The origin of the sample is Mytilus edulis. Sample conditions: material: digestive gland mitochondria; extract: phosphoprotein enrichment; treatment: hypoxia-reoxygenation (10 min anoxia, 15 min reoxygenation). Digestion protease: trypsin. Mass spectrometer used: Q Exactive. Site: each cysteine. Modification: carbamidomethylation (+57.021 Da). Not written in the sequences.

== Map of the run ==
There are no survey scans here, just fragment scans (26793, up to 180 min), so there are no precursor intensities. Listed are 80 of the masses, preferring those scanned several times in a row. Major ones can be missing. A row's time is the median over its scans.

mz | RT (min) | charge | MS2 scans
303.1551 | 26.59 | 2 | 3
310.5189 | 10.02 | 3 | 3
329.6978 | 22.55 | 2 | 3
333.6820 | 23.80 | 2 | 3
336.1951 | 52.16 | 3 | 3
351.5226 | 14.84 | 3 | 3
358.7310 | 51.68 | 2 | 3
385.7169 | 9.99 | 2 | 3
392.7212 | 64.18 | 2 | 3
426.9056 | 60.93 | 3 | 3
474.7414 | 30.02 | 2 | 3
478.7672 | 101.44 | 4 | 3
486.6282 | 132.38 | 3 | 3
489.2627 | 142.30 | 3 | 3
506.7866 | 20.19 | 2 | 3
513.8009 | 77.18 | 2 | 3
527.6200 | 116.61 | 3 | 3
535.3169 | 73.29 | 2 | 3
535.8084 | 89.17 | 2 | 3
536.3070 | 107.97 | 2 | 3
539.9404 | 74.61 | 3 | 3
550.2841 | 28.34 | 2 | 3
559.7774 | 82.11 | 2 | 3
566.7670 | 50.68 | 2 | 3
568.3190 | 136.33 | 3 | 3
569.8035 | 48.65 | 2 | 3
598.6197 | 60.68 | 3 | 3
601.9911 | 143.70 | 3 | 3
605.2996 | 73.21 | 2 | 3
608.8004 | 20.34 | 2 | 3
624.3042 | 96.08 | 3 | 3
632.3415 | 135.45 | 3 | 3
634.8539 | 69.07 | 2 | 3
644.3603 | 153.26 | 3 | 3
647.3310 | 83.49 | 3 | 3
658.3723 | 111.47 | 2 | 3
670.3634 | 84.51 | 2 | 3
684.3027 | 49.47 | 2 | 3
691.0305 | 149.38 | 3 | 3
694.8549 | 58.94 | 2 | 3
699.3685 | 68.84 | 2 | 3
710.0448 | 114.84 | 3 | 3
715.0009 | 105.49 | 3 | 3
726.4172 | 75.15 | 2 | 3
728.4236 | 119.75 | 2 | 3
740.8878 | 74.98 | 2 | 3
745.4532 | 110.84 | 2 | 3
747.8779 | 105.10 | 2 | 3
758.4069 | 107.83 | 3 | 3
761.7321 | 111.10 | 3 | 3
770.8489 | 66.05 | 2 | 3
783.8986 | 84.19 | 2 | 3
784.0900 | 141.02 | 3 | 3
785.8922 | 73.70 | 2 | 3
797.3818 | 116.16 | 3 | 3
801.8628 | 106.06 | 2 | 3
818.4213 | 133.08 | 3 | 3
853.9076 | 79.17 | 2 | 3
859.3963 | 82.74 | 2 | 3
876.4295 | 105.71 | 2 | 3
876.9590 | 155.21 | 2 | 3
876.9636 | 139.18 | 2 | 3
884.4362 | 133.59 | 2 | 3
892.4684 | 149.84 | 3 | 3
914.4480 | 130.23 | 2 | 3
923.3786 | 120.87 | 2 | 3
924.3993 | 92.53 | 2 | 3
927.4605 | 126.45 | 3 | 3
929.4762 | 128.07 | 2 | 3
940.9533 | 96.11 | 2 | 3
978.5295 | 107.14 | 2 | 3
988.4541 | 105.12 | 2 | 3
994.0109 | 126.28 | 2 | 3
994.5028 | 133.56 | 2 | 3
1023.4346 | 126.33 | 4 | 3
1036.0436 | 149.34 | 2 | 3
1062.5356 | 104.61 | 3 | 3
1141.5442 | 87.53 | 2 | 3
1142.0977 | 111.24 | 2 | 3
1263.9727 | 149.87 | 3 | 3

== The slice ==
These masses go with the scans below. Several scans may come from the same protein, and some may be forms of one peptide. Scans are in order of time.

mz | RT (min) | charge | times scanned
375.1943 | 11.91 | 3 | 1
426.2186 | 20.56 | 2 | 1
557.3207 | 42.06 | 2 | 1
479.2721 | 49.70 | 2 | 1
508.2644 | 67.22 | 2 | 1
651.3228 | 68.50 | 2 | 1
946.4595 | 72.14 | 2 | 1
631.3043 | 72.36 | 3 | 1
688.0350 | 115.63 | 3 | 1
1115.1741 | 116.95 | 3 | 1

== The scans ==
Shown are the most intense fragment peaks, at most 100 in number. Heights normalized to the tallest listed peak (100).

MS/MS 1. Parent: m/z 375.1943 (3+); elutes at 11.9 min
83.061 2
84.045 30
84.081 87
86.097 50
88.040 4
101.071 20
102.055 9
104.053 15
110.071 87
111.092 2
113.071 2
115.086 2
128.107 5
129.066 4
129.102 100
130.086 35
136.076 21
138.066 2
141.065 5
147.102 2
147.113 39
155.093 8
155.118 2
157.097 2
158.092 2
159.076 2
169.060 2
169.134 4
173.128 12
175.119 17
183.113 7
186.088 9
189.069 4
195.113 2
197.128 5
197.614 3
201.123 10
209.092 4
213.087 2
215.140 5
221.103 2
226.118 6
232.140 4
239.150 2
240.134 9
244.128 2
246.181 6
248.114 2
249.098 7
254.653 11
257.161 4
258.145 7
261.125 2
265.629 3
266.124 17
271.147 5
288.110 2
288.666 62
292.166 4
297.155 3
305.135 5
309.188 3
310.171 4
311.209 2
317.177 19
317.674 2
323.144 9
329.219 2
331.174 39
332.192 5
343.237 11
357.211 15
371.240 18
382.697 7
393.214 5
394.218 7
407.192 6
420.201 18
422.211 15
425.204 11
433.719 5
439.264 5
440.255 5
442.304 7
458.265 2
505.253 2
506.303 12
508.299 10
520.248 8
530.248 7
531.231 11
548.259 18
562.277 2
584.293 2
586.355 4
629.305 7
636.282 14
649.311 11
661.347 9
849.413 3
Best hit: unknown

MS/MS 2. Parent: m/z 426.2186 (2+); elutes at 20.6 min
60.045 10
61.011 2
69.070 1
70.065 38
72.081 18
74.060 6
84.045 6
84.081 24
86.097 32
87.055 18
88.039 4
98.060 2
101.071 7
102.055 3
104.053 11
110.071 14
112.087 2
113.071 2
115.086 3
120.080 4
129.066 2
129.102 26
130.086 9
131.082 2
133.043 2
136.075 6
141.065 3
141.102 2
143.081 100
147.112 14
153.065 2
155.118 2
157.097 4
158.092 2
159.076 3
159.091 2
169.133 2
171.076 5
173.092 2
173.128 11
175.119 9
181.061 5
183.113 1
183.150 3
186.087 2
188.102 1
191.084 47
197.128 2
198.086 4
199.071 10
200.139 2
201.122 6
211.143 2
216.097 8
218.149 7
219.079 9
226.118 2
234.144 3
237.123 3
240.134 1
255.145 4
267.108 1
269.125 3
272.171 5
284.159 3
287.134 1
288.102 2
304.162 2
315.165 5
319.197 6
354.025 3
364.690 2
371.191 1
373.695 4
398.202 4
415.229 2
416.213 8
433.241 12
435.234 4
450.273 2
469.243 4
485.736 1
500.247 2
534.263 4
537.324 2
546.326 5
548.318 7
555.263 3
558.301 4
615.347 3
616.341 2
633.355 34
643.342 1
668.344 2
Best hit: SMSINTAK, 0.99
Source protein: Glyoxylate reductase/hydroxypyruvate reductase (MEDL_9435, A0A8S3QIS5)
Identified fragments: a_1 = 60.045 | immonium T = 74.060 | immonium K-NH3 = 84.081 | immonium L/I = 86.097 | immonium N = 87.055 | immonium M = 104.053 | y_1-H2O = 129.102 | y_1-NH3 = 130.086 | y_1 = 147.112 | a_2 = 191.084 | y_2-H2O = 200.139 | y_2-NH3 = 201.122 | y_2 = 218.149 | b_2 = 219.079 | internal-NTA-H2O = 269.125 | internal-NTA = 287.134 | b_3-H2O = 288.102 | internal-SIN = 315.165 | y_3 = 319.197 | y_7-H2O^2 = 373.695 | y_4-H2O = 415.229 | y_4-NH3 = 416.213 | y_4 = 433.241 | y_5 = 546.326 | y_6-H2O = 615.347 | y_6 = 633.355

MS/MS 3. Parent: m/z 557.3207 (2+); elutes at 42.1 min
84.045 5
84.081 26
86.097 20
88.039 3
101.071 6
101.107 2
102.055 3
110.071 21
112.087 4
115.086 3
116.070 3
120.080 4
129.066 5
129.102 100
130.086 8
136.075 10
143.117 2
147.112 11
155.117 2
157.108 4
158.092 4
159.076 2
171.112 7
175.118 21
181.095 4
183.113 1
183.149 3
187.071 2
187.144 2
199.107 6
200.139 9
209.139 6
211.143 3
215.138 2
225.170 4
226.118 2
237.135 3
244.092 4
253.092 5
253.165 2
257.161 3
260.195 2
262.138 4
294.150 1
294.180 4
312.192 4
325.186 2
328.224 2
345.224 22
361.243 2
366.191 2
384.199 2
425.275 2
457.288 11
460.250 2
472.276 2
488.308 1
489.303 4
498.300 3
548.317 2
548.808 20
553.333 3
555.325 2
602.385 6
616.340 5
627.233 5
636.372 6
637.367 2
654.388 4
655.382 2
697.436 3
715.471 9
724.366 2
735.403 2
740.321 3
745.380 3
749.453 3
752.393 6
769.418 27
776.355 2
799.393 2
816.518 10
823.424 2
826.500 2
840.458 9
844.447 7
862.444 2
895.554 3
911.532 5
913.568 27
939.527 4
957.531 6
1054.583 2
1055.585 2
Best hit: RLVEGVDAVR, 0.99
Source protein: Glyoxylate reductase/hydroxypyruvate reductase (MEDL_9435, A0A8S3QIS5)
Identified fragments: immonium E-H2O = 84.045 | immonium L/I = 86.097 | immonium D = 88.039 | immonium E = 102.055 | immonium R-NH3 = 112.087 | y_1-H2O = 157.108 | y_1-NH3 = 158.092 | y_1 = 175.118 | b_2-NH3 = 253.165 | y_2-NH3 = 257.161 | y_3 = 345.224 | y_4 = 460.250 | b_4 = 498.300 | precursor-H2O^2 = 548.317 | precursor-NH3^2 = 548.808 | b_5 = 555.325 | y_6 = 616.340 | b_6-H2O = 636.372 | b_6-NH3 = 637.367 | b_6 = 654.388 | y_7 = 745.380 | b_7-NH3 = 752.393 | b_7 = 769.418 | b_8-NH3 = 823.424 | b_8 = 840.458 | y_8 = 844.447 | a_9 = 911.532 | b_9 = 939.527 | y_9 = 957.531
Likely co-fragmented peptide: AKPTLLQTIK (2+, m/z 556.86): y_1 = 147.112 | b_2 = 200.139 | y_2 = 260.195 | y_3 = 361.243 | y_4 = 489.303 | y_5 = 602.385 | y_6 = 715.471 | y_7 = 816.518 | y_8 = 913.568

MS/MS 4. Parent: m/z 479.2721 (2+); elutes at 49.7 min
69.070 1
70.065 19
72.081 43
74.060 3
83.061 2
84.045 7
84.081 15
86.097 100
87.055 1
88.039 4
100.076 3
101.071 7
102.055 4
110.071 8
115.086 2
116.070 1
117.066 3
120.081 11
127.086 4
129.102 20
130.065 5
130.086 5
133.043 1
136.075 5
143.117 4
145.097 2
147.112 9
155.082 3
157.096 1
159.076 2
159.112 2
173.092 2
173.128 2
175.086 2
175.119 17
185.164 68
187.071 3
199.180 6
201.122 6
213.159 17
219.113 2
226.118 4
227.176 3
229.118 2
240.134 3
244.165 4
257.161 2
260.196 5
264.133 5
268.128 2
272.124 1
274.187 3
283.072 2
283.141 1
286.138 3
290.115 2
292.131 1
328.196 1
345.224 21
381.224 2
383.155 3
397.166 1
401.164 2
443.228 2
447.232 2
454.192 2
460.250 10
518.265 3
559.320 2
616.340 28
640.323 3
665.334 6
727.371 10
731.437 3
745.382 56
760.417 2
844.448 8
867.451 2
Against scan 3, the neutral mass is about 156.10 Da lighter. Shared peaks include scan 3's y_1, y_3, y_4, y_6, y_7 and y_8.
Best hit: LVEGVDAVR, 0.99
Source protein: Glyoxylate reductase/hydroxypyruvate reductase (MEDL_9435, A0A8S3QIS5)
Identified fragments: immonium V = 72.081 | immonium E-H2O = 84.045 | immonium L/I = 86.097 | immonium D = 88.039 | immonium E = 102.055 | internal-GV-CO = 129.102 | internal-GV = 157.096 | internal-EG-CO = 159.076 | y_1 = 175.119 | a_2 = 185.164 | internal-EG = 187.071 | internal-VE-CO = 201.122 | b_2 = 213.159 | internal-VE = 229.118 | y_2-NH3 = 257.161 | internal-VEG-H2O = 268.128 | internal-GVD = 272.124 | y_2 = 274.187 | internal-VEG = 286.138 | y_3-NH3 = 328.196 | y_3 = 345.224 | internal-EGVD = 401.164 | y_4-NH3 = 443.228 | y_4 = 460.250 | y_5 = 559.320 | y_6 = 616.340 | y_7-H2O = 727.371 | y_7 = 745.382 | y_8 = 844.448

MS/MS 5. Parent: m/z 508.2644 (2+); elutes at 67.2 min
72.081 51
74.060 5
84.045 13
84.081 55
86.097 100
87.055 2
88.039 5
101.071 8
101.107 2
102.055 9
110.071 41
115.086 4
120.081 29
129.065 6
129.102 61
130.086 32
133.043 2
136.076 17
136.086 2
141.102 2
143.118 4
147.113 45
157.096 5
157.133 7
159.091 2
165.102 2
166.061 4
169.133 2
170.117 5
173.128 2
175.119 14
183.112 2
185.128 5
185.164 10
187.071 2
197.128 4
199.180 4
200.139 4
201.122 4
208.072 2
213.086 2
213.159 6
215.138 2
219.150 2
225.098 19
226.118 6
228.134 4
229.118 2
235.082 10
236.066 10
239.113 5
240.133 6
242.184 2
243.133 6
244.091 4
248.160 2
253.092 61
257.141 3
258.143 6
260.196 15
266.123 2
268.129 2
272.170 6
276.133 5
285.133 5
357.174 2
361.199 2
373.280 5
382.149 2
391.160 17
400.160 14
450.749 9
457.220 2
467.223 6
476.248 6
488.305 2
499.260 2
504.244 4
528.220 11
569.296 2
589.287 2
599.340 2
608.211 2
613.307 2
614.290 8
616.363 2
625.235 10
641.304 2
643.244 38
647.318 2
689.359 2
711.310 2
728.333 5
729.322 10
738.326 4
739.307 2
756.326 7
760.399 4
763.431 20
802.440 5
Best hit: DHFQDILK, 0.98
Source protein: KDM8 (MEDL_11189, A0A8S3QSZ6)
Identified fragments: immonium Q-NH3 = 84.045 | immonium K-NH3 = 84.081 | immonium L/I = 86.097 | a_1 = 88.039 | immonium Q = 101.071 | immonium K = 101.107 | immonium H = 110.071 | immonium F = 120.081 | y_1-H2O = 129.102 | y_1-NH3 = 130.086 | y_1 = 147.113 | internal-DI-CO = 201.122 | a_2 = 225.098 | internal-DI = 229.118 | b_2-H2O = 235.082 | y_2-H2O = 242.184 | internal-QD = 244.091 | b_2 = 253.092 | internal-HF-CO = 257.141 | y_2 = 260.196 | internal-FQ = 276.133 | internal-HF = 285.133 | internal-QDI = 357.174 | y_3 = 373.280 | b_3-H2O = 382.149 | internal-FQD = 391.160 | b_3 = 400.160 | y_7^2 = 450.749 | y_4 = 488.305 | precursor-H2O^2 = 499.260 | internal-FQDI = 504.244 | b_4 = 528.220 | y_5-NH3 = 599.340 | y_5 = 616.363 | b_5-H2O = 625.235 | b_5 = 643.244 | a_6 = 728.333 | b_6-H2O = 738.326 | b_6-NH3 = 739.307 | b_6 = 756.326 | y_6 = 763.431

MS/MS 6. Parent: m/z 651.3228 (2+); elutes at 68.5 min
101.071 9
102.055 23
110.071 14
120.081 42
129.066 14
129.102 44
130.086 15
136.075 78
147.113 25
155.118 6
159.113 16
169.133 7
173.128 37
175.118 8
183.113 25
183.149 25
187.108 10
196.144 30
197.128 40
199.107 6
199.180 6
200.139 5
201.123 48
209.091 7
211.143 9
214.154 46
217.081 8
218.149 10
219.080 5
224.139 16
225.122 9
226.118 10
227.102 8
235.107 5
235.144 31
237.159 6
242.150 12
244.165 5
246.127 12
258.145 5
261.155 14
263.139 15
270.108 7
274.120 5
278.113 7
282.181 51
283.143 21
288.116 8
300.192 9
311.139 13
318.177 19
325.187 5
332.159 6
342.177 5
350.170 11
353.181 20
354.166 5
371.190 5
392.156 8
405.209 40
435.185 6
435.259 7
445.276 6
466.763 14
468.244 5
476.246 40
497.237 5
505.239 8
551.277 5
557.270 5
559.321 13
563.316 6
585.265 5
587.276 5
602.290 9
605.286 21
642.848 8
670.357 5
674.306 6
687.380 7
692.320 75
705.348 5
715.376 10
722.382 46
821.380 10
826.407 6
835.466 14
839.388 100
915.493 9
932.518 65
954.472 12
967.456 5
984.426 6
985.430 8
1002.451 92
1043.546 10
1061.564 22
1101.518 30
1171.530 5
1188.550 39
Best hit: ISVYFSEASGNK, 0.99
Source protein: Tubulin beta chain (MEDL_33542, A0A8S3SMY1)
Identified fragments: immonium E = 102.055 | immonium F = 120.081 | y_1-H2O = 129.102 | y_1-NH3 = 130.086 | immonium Y = 136.075 | y_1 = 147.113 | internal-SV-CO = 159.113 | a_2 = 173.128 | b_2-H2O = 183.113 | internal-SV = 187.108 | b_2 = 201.123 | internal-SE = 217.081 | internal-FS = 235.107 | internal-VY-CO = 235.144 | y_2 = 261.155 | internal-VY = 263.139 | b_3-H2O = 282.181 | internal-YF-CO = 283.143 | b_3 = 300.192 | internal-YF = 311.139 | y_3 = 318.177 | internal-SVY-H2O = 332.159 | internal-SVY = 350.170 | y_4 = 405.209 | internal-FSEA = 435.185 | y_5 = 476.246 | internal-SVYF = 497.237 | y_6-H2O = 587.276 | y_6 = 605.286 | y_7-H2O = 674.306 | y_7 = 692.320 | y_8-H2O = 821.380 | y_8 = 839.388 | y_9-NH3 = 985.430 | y_9 = 1002.451 | y_10 = 1101.518 | y_11-NH3 = 1171.530 | y_11 = 1188.550

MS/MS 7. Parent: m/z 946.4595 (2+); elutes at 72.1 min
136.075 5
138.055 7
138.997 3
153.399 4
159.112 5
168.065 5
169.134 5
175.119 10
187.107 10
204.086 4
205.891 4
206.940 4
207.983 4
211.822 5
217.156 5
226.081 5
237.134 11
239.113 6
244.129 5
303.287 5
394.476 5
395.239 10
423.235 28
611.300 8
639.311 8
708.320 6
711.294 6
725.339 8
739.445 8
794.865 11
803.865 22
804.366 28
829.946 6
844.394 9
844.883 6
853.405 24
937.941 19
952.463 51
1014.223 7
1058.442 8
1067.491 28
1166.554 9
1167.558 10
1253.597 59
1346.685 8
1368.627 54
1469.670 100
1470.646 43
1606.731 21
Best hit: SVVHTDSVDNINCLYR, 0.90
Source protein: KDM8 (MEDL_11189, A0A8S3QSZ6)
Identified fragments: immonium Y = 136.075 | a_2 = 159.112 | y_1 = 175.119 | b_2 = 187.107 | internal-VH = 237.134 | internal-HT = 239.113 | a_4 = 395.239 | b_4 = 423.235 | y_4 = 611.300 | b_6 = 639.311 | b_7-H2O = 708.320 | y_5 = 725.339 | y_13-H2O^2 = 794.865 | y_13^2 = 803.865 | y_13^2 13C = 804.366 | y_14-H2O^2 = 844.394 | y_14-NH3^2 = 844.883 | y_14^2 = 853.405 | precursor-NH3^2 = 937.941 | y_7 = 952.463 | y_8 = 1067.491 | y_9 = 1166.554 | b_11 = 1167.558 | y_10 = 1253.597 | y_11 = 1368.627 | y_12 = 1469.670 | y_13 = 1606.731

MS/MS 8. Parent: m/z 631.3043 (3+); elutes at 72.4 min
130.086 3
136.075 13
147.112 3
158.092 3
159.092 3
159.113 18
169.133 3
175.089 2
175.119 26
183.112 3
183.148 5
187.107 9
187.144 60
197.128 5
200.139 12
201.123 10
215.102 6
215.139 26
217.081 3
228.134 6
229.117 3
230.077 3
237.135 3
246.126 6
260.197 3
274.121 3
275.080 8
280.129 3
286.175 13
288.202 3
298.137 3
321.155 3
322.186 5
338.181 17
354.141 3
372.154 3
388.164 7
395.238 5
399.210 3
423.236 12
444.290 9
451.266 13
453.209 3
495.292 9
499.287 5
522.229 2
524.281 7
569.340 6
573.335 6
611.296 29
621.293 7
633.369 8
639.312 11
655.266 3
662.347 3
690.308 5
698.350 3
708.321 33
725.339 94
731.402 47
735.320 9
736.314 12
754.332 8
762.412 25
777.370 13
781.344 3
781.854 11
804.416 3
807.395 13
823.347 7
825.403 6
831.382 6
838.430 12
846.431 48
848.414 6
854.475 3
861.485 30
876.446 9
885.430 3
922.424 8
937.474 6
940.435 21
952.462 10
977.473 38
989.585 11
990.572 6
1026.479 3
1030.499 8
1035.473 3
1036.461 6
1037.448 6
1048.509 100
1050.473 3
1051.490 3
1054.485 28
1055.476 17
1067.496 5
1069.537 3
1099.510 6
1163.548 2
Same neutral mass as scan 7, in a different charge state and at about the same time. Shared peaks include scan 7's b_2, b_4, b_6, y_1, y_4, y_5, y_7 and y_8.
Best hit: SVVHTDSVDNINCLYR, 0.99
Source protein: KDM8 (MEDL_11189, A0A8S3QSZ6)
Identified fragments: immonium Y = 136.075 | y_1-NH3 = 158.092 | a_2 = 159.113 | y_1 = 175.119 | b_2 = 187.107 | b_3 = 286.175 | y_2-NH3 = 321.155 | y_2 = 338.181 | internal-HTD = 354.141 | internal-INC = 388.164 | a_4 = 395.238 | b_4 = 423.236 | y_3 = 451.266 | internal-VHTD = 453.209 | b_5 = 524.281 | y_4 = 611.296 | b_6-H2O = 621.293 | b_6 = 639.312 | b_7-H2O = 708.321 | y_5 = 725.339 | b_8-H2O = 807.395 | b_8 = 825.403 | y_6 = 838.430 | b_9-H2O = 922.424 | b_9 = 940.435 | y_7 = 952.462 | a_10 = 1026.479 | b_10-H2O = 1036.461 | b_10-NH3 = 1037.448 | y_8-NH3 = 1050.473 | b_10 = 1054.485 | y_8 = 1067.496
Likely co-fragmented peptide: DGVKVETFPLR (2+, m/z 630.85): y_2 = 288.202 | b_5 = 499.287 | y_5 = 633.369 | y_6 = 762.412 | y_7 = 861.485 | b_8 = 876.446

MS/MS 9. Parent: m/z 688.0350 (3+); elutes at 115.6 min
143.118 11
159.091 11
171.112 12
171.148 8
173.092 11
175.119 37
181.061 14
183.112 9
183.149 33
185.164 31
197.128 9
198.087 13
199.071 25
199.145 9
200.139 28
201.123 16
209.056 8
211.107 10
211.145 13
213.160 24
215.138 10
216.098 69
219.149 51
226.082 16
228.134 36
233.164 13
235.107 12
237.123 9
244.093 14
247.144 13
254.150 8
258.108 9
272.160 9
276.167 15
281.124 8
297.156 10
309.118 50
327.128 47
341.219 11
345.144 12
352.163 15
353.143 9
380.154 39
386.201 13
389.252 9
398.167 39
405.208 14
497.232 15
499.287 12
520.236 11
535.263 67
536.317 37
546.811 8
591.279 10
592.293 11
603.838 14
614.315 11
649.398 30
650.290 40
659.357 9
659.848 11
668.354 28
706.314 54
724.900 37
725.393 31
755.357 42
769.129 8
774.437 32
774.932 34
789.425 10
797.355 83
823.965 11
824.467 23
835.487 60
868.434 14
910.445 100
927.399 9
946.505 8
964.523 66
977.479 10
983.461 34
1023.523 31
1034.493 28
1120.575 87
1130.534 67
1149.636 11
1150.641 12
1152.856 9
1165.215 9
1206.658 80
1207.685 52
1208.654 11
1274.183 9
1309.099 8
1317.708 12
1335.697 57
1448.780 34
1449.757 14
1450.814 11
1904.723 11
Best hit: ENTAVVIEGGKEWLFLTR, 0.99
Source protein: Uncharacterized protein (MEDL_66668, A0A8S3VEZ7)
Identified fragments: immonium W = 159.091 | y_1 = 175.119 | a_2 = 216.098 | b_2-H2O = 226.082 | b_2 = 244.093 | internal-TAV-H2O = 254.150 | internal-TAV = 272.160 | y_2 = 276.167 | b_3-H2O = 327.128 | b_3 = 345.144 | internal-NTAV = 386.201 | y_3 = 389.252 | b_4-H2O = 398.167 | b_5-H2O = 497.232 | y_4 = 536.317 | y_8^2 = 546.811 | y_10^2 = 603.838 | b_6 = 614.315 | y_5 = 649.398 | y_11-H2O^2 = 659.357 | y_11-NH3^2 = 659.848 | y_11^2 = 668.354 | y_12^2 = 724.900 | y_13^2 = 774.437 | y_13^2 13C = 774.932 | y_14^2 = 823.965 | y_6 = 835.487 | y_7-H2O = 946.505 | y_7 = 964.523 | y_9 = 1149.636 | y_9 13C = 1150.641 | y_10 = 1206.658 | y_11-H2O = 1317.708 | y_11 = 1335.697 | y_12 = 1448.780

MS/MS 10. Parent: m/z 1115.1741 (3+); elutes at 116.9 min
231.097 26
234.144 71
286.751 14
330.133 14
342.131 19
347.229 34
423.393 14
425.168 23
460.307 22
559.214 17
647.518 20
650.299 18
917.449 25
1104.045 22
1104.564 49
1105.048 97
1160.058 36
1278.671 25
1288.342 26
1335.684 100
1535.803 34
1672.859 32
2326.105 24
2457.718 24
Best hit: ETETCDCLQGFQMAHSLGGGTGSGMGTLLISK, 0.90
Source protein: Tubulin beta chain (MEDL_33542, A0A8S3SMY1)
Identified fragments: b_2 = 231.097 | y_2 = 234.144 | b_3-H2O = 342.131 | y_3 = 347.229 | y_4 = 460.307 | y_23^2 = 1104.045 | y_14 = 1278.671 | y_15 = 1335.684 | y_17 = 1535.803 | y_18 = 1672.859

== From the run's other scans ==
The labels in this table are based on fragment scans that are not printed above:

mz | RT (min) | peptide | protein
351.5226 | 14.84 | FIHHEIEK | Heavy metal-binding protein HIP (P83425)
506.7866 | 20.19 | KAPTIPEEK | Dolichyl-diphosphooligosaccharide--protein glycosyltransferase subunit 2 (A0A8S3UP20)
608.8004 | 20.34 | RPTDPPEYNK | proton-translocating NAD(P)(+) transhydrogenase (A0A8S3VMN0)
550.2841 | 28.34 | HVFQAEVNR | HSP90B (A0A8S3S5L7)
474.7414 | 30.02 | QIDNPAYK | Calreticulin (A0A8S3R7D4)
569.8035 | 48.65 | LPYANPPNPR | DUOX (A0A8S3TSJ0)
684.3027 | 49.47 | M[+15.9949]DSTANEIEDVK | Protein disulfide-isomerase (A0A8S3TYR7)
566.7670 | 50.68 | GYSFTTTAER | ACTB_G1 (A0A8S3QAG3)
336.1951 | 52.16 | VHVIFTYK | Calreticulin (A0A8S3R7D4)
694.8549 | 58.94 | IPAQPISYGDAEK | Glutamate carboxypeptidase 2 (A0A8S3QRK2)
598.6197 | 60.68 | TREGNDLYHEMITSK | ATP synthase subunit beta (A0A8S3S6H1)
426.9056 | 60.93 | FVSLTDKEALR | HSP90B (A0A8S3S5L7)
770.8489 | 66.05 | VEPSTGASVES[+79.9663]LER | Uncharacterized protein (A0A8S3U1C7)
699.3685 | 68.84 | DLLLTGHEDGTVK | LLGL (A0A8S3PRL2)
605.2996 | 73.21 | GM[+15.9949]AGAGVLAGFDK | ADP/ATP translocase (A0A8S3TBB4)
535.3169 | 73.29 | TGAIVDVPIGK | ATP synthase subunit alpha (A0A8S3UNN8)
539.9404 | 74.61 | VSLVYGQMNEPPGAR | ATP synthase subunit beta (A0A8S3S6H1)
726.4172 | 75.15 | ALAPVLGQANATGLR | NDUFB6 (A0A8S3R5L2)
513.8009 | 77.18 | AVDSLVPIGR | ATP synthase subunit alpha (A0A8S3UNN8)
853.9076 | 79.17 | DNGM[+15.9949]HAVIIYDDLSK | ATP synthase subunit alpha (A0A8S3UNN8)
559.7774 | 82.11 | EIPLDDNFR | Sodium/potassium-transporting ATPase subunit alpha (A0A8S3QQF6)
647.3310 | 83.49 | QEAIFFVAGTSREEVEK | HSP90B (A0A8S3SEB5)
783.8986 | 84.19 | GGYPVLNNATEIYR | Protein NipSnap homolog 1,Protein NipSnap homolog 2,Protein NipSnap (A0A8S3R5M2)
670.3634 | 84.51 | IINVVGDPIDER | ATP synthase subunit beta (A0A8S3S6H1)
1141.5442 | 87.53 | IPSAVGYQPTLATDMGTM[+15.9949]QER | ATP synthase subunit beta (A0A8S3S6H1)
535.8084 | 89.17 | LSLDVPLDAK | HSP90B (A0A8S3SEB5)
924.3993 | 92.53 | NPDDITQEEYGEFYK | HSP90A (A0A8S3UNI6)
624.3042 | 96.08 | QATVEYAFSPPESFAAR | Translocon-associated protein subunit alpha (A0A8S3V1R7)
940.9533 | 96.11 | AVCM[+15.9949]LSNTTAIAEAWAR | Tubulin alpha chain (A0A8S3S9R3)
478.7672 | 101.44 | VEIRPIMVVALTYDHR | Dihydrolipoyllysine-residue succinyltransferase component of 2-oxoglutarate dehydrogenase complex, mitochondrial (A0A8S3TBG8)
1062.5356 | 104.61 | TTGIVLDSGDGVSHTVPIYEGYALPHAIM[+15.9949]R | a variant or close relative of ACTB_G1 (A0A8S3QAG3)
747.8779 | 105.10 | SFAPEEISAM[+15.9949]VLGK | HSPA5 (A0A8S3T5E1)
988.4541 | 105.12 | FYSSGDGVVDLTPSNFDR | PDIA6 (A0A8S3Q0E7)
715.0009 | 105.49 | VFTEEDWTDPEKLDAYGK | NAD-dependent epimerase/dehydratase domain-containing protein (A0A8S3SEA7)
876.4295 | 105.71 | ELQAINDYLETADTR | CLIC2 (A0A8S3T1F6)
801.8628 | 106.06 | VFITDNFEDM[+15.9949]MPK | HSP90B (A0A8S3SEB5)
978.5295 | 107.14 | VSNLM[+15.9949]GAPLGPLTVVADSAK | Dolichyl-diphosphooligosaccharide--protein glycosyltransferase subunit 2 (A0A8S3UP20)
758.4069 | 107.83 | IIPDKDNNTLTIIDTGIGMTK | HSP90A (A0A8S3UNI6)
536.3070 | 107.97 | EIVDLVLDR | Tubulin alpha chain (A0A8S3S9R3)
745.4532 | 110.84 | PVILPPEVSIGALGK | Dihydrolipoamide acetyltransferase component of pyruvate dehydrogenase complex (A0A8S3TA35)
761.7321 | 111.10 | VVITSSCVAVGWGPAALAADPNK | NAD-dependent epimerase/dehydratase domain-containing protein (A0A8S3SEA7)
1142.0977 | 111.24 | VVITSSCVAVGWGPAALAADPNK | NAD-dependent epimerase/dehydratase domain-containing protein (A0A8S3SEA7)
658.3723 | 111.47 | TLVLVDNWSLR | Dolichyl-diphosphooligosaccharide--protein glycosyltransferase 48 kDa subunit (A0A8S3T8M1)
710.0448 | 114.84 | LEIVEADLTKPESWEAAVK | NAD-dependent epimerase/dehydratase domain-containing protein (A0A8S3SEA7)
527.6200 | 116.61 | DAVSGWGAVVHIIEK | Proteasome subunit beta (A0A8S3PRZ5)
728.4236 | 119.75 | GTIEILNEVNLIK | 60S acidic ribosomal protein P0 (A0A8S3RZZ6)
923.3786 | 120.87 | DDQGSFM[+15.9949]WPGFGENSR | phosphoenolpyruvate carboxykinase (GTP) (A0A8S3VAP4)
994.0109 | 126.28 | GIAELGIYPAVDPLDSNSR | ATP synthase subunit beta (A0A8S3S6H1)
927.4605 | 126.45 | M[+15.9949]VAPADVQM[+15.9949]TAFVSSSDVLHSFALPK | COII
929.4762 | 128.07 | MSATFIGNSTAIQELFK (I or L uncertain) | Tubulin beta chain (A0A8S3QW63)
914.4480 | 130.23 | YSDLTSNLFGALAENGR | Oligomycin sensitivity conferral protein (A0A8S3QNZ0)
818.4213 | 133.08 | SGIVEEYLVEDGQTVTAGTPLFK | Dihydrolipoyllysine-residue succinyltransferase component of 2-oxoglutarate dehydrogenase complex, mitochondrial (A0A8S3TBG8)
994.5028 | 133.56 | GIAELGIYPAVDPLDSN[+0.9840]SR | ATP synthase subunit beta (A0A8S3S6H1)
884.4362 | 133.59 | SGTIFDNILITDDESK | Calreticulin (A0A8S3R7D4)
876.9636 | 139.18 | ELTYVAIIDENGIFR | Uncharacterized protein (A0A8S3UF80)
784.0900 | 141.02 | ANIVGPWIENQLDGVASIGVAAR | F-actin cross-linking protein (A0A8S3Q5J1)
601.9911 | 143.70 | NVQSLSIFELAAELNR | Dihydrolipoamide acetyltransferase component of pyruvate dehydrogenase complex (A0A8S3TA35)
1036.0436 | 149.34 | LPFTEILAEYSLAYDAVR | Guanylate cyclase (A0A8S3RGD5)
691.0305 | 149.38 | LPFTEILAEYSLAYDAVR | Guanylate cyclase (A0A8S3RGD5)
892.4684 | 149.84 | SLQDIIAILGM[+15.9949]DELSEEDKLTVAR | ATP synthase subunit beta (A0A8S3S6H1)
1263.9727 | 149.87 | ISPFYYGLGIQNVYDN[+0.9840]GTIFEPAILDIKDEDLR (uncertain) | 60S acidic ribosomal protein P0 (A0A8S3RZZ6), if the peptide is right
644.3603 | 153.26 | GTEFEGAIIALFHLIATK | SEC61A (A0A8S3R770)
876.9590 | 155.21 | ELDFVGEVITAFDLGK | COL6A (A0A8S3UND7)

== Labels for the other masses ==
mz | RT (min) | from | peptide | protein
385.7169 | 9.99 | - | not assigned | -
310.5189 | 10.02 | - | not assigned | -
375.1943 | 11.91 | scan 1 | not assigned | -
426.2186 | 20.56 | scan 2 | SMSINTAK | Glyoxylate reductase/hydroxypyruvate reductase (A0A8S3QIS5)
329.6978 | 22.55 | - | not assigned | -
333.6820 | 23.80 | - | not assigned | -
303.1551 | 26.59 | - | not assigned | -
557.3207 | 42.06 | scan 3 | RLVEGVDAVR | Glyoxylate reductase/hydroxypyruvate reductase (A0A8S3QIS5)
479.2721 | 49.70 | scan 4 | LVEGVDAVR | Glyoxylate reductase/hydroxypyruvate reductase (A0A8S3QIS5)
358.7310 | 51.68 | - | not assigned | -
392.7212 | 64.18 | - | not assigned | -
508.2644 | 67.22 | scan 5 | DHFQDILK | KDM8 (A0A8S3QSZ6)
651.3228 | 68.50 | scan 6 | ISVYFSEASGNK | Tubulin beta chain (A0A8S3SMY1)
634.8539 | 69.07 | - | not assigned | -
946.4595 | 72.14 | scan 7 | SVVHTDSVDNINCLYR | KDM8 (A0A8S3QSZ6)
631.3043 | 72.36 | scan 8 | SVVHTDSVDNINCLYR | KDM8 (A0A8S3QSZ6)
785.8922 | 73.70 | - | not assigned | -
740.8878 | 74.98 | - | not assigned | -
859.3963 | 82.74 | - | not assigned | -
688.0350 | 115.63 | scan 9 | ENTAVVIEGGKEWLFLTR | Uncharacterized protein (A0A8S3VEZ7)
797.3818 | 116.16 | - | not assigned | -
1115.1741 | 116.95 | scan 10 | ETETCDCLQGFQMAHSLGGGTGSGMGTLLISK | Tubulin beta chain (A0A8S3SMY1)
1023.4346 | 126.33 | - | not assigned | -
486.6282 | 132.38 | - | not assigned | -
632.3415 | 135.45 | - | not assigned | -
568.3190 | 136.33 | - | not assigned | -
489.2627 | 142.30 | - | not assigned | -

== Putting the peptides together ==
- Scans 2, 3 and 4: 3 peptides of Glyoxylate reductase/hydroxypyruvate reductase (MEDL_9435, A0A8S3QIS5). These scans cover residues 120-129 and 297-304 of its 316 residues.
- Scans 5, 7 and 8: 2 peptides of KDM8 (MEDL_11189, A0A8S3QSZ6). These scans cover residues 390-405 and 529-536 of its 629 residues.
- Scans 6 and 10: 2 peptides of Tubulin beta chain (MEDL_33542, A0A8S3SMY1). These scans cover residues 47-58 and 123-154 of its 447 residues.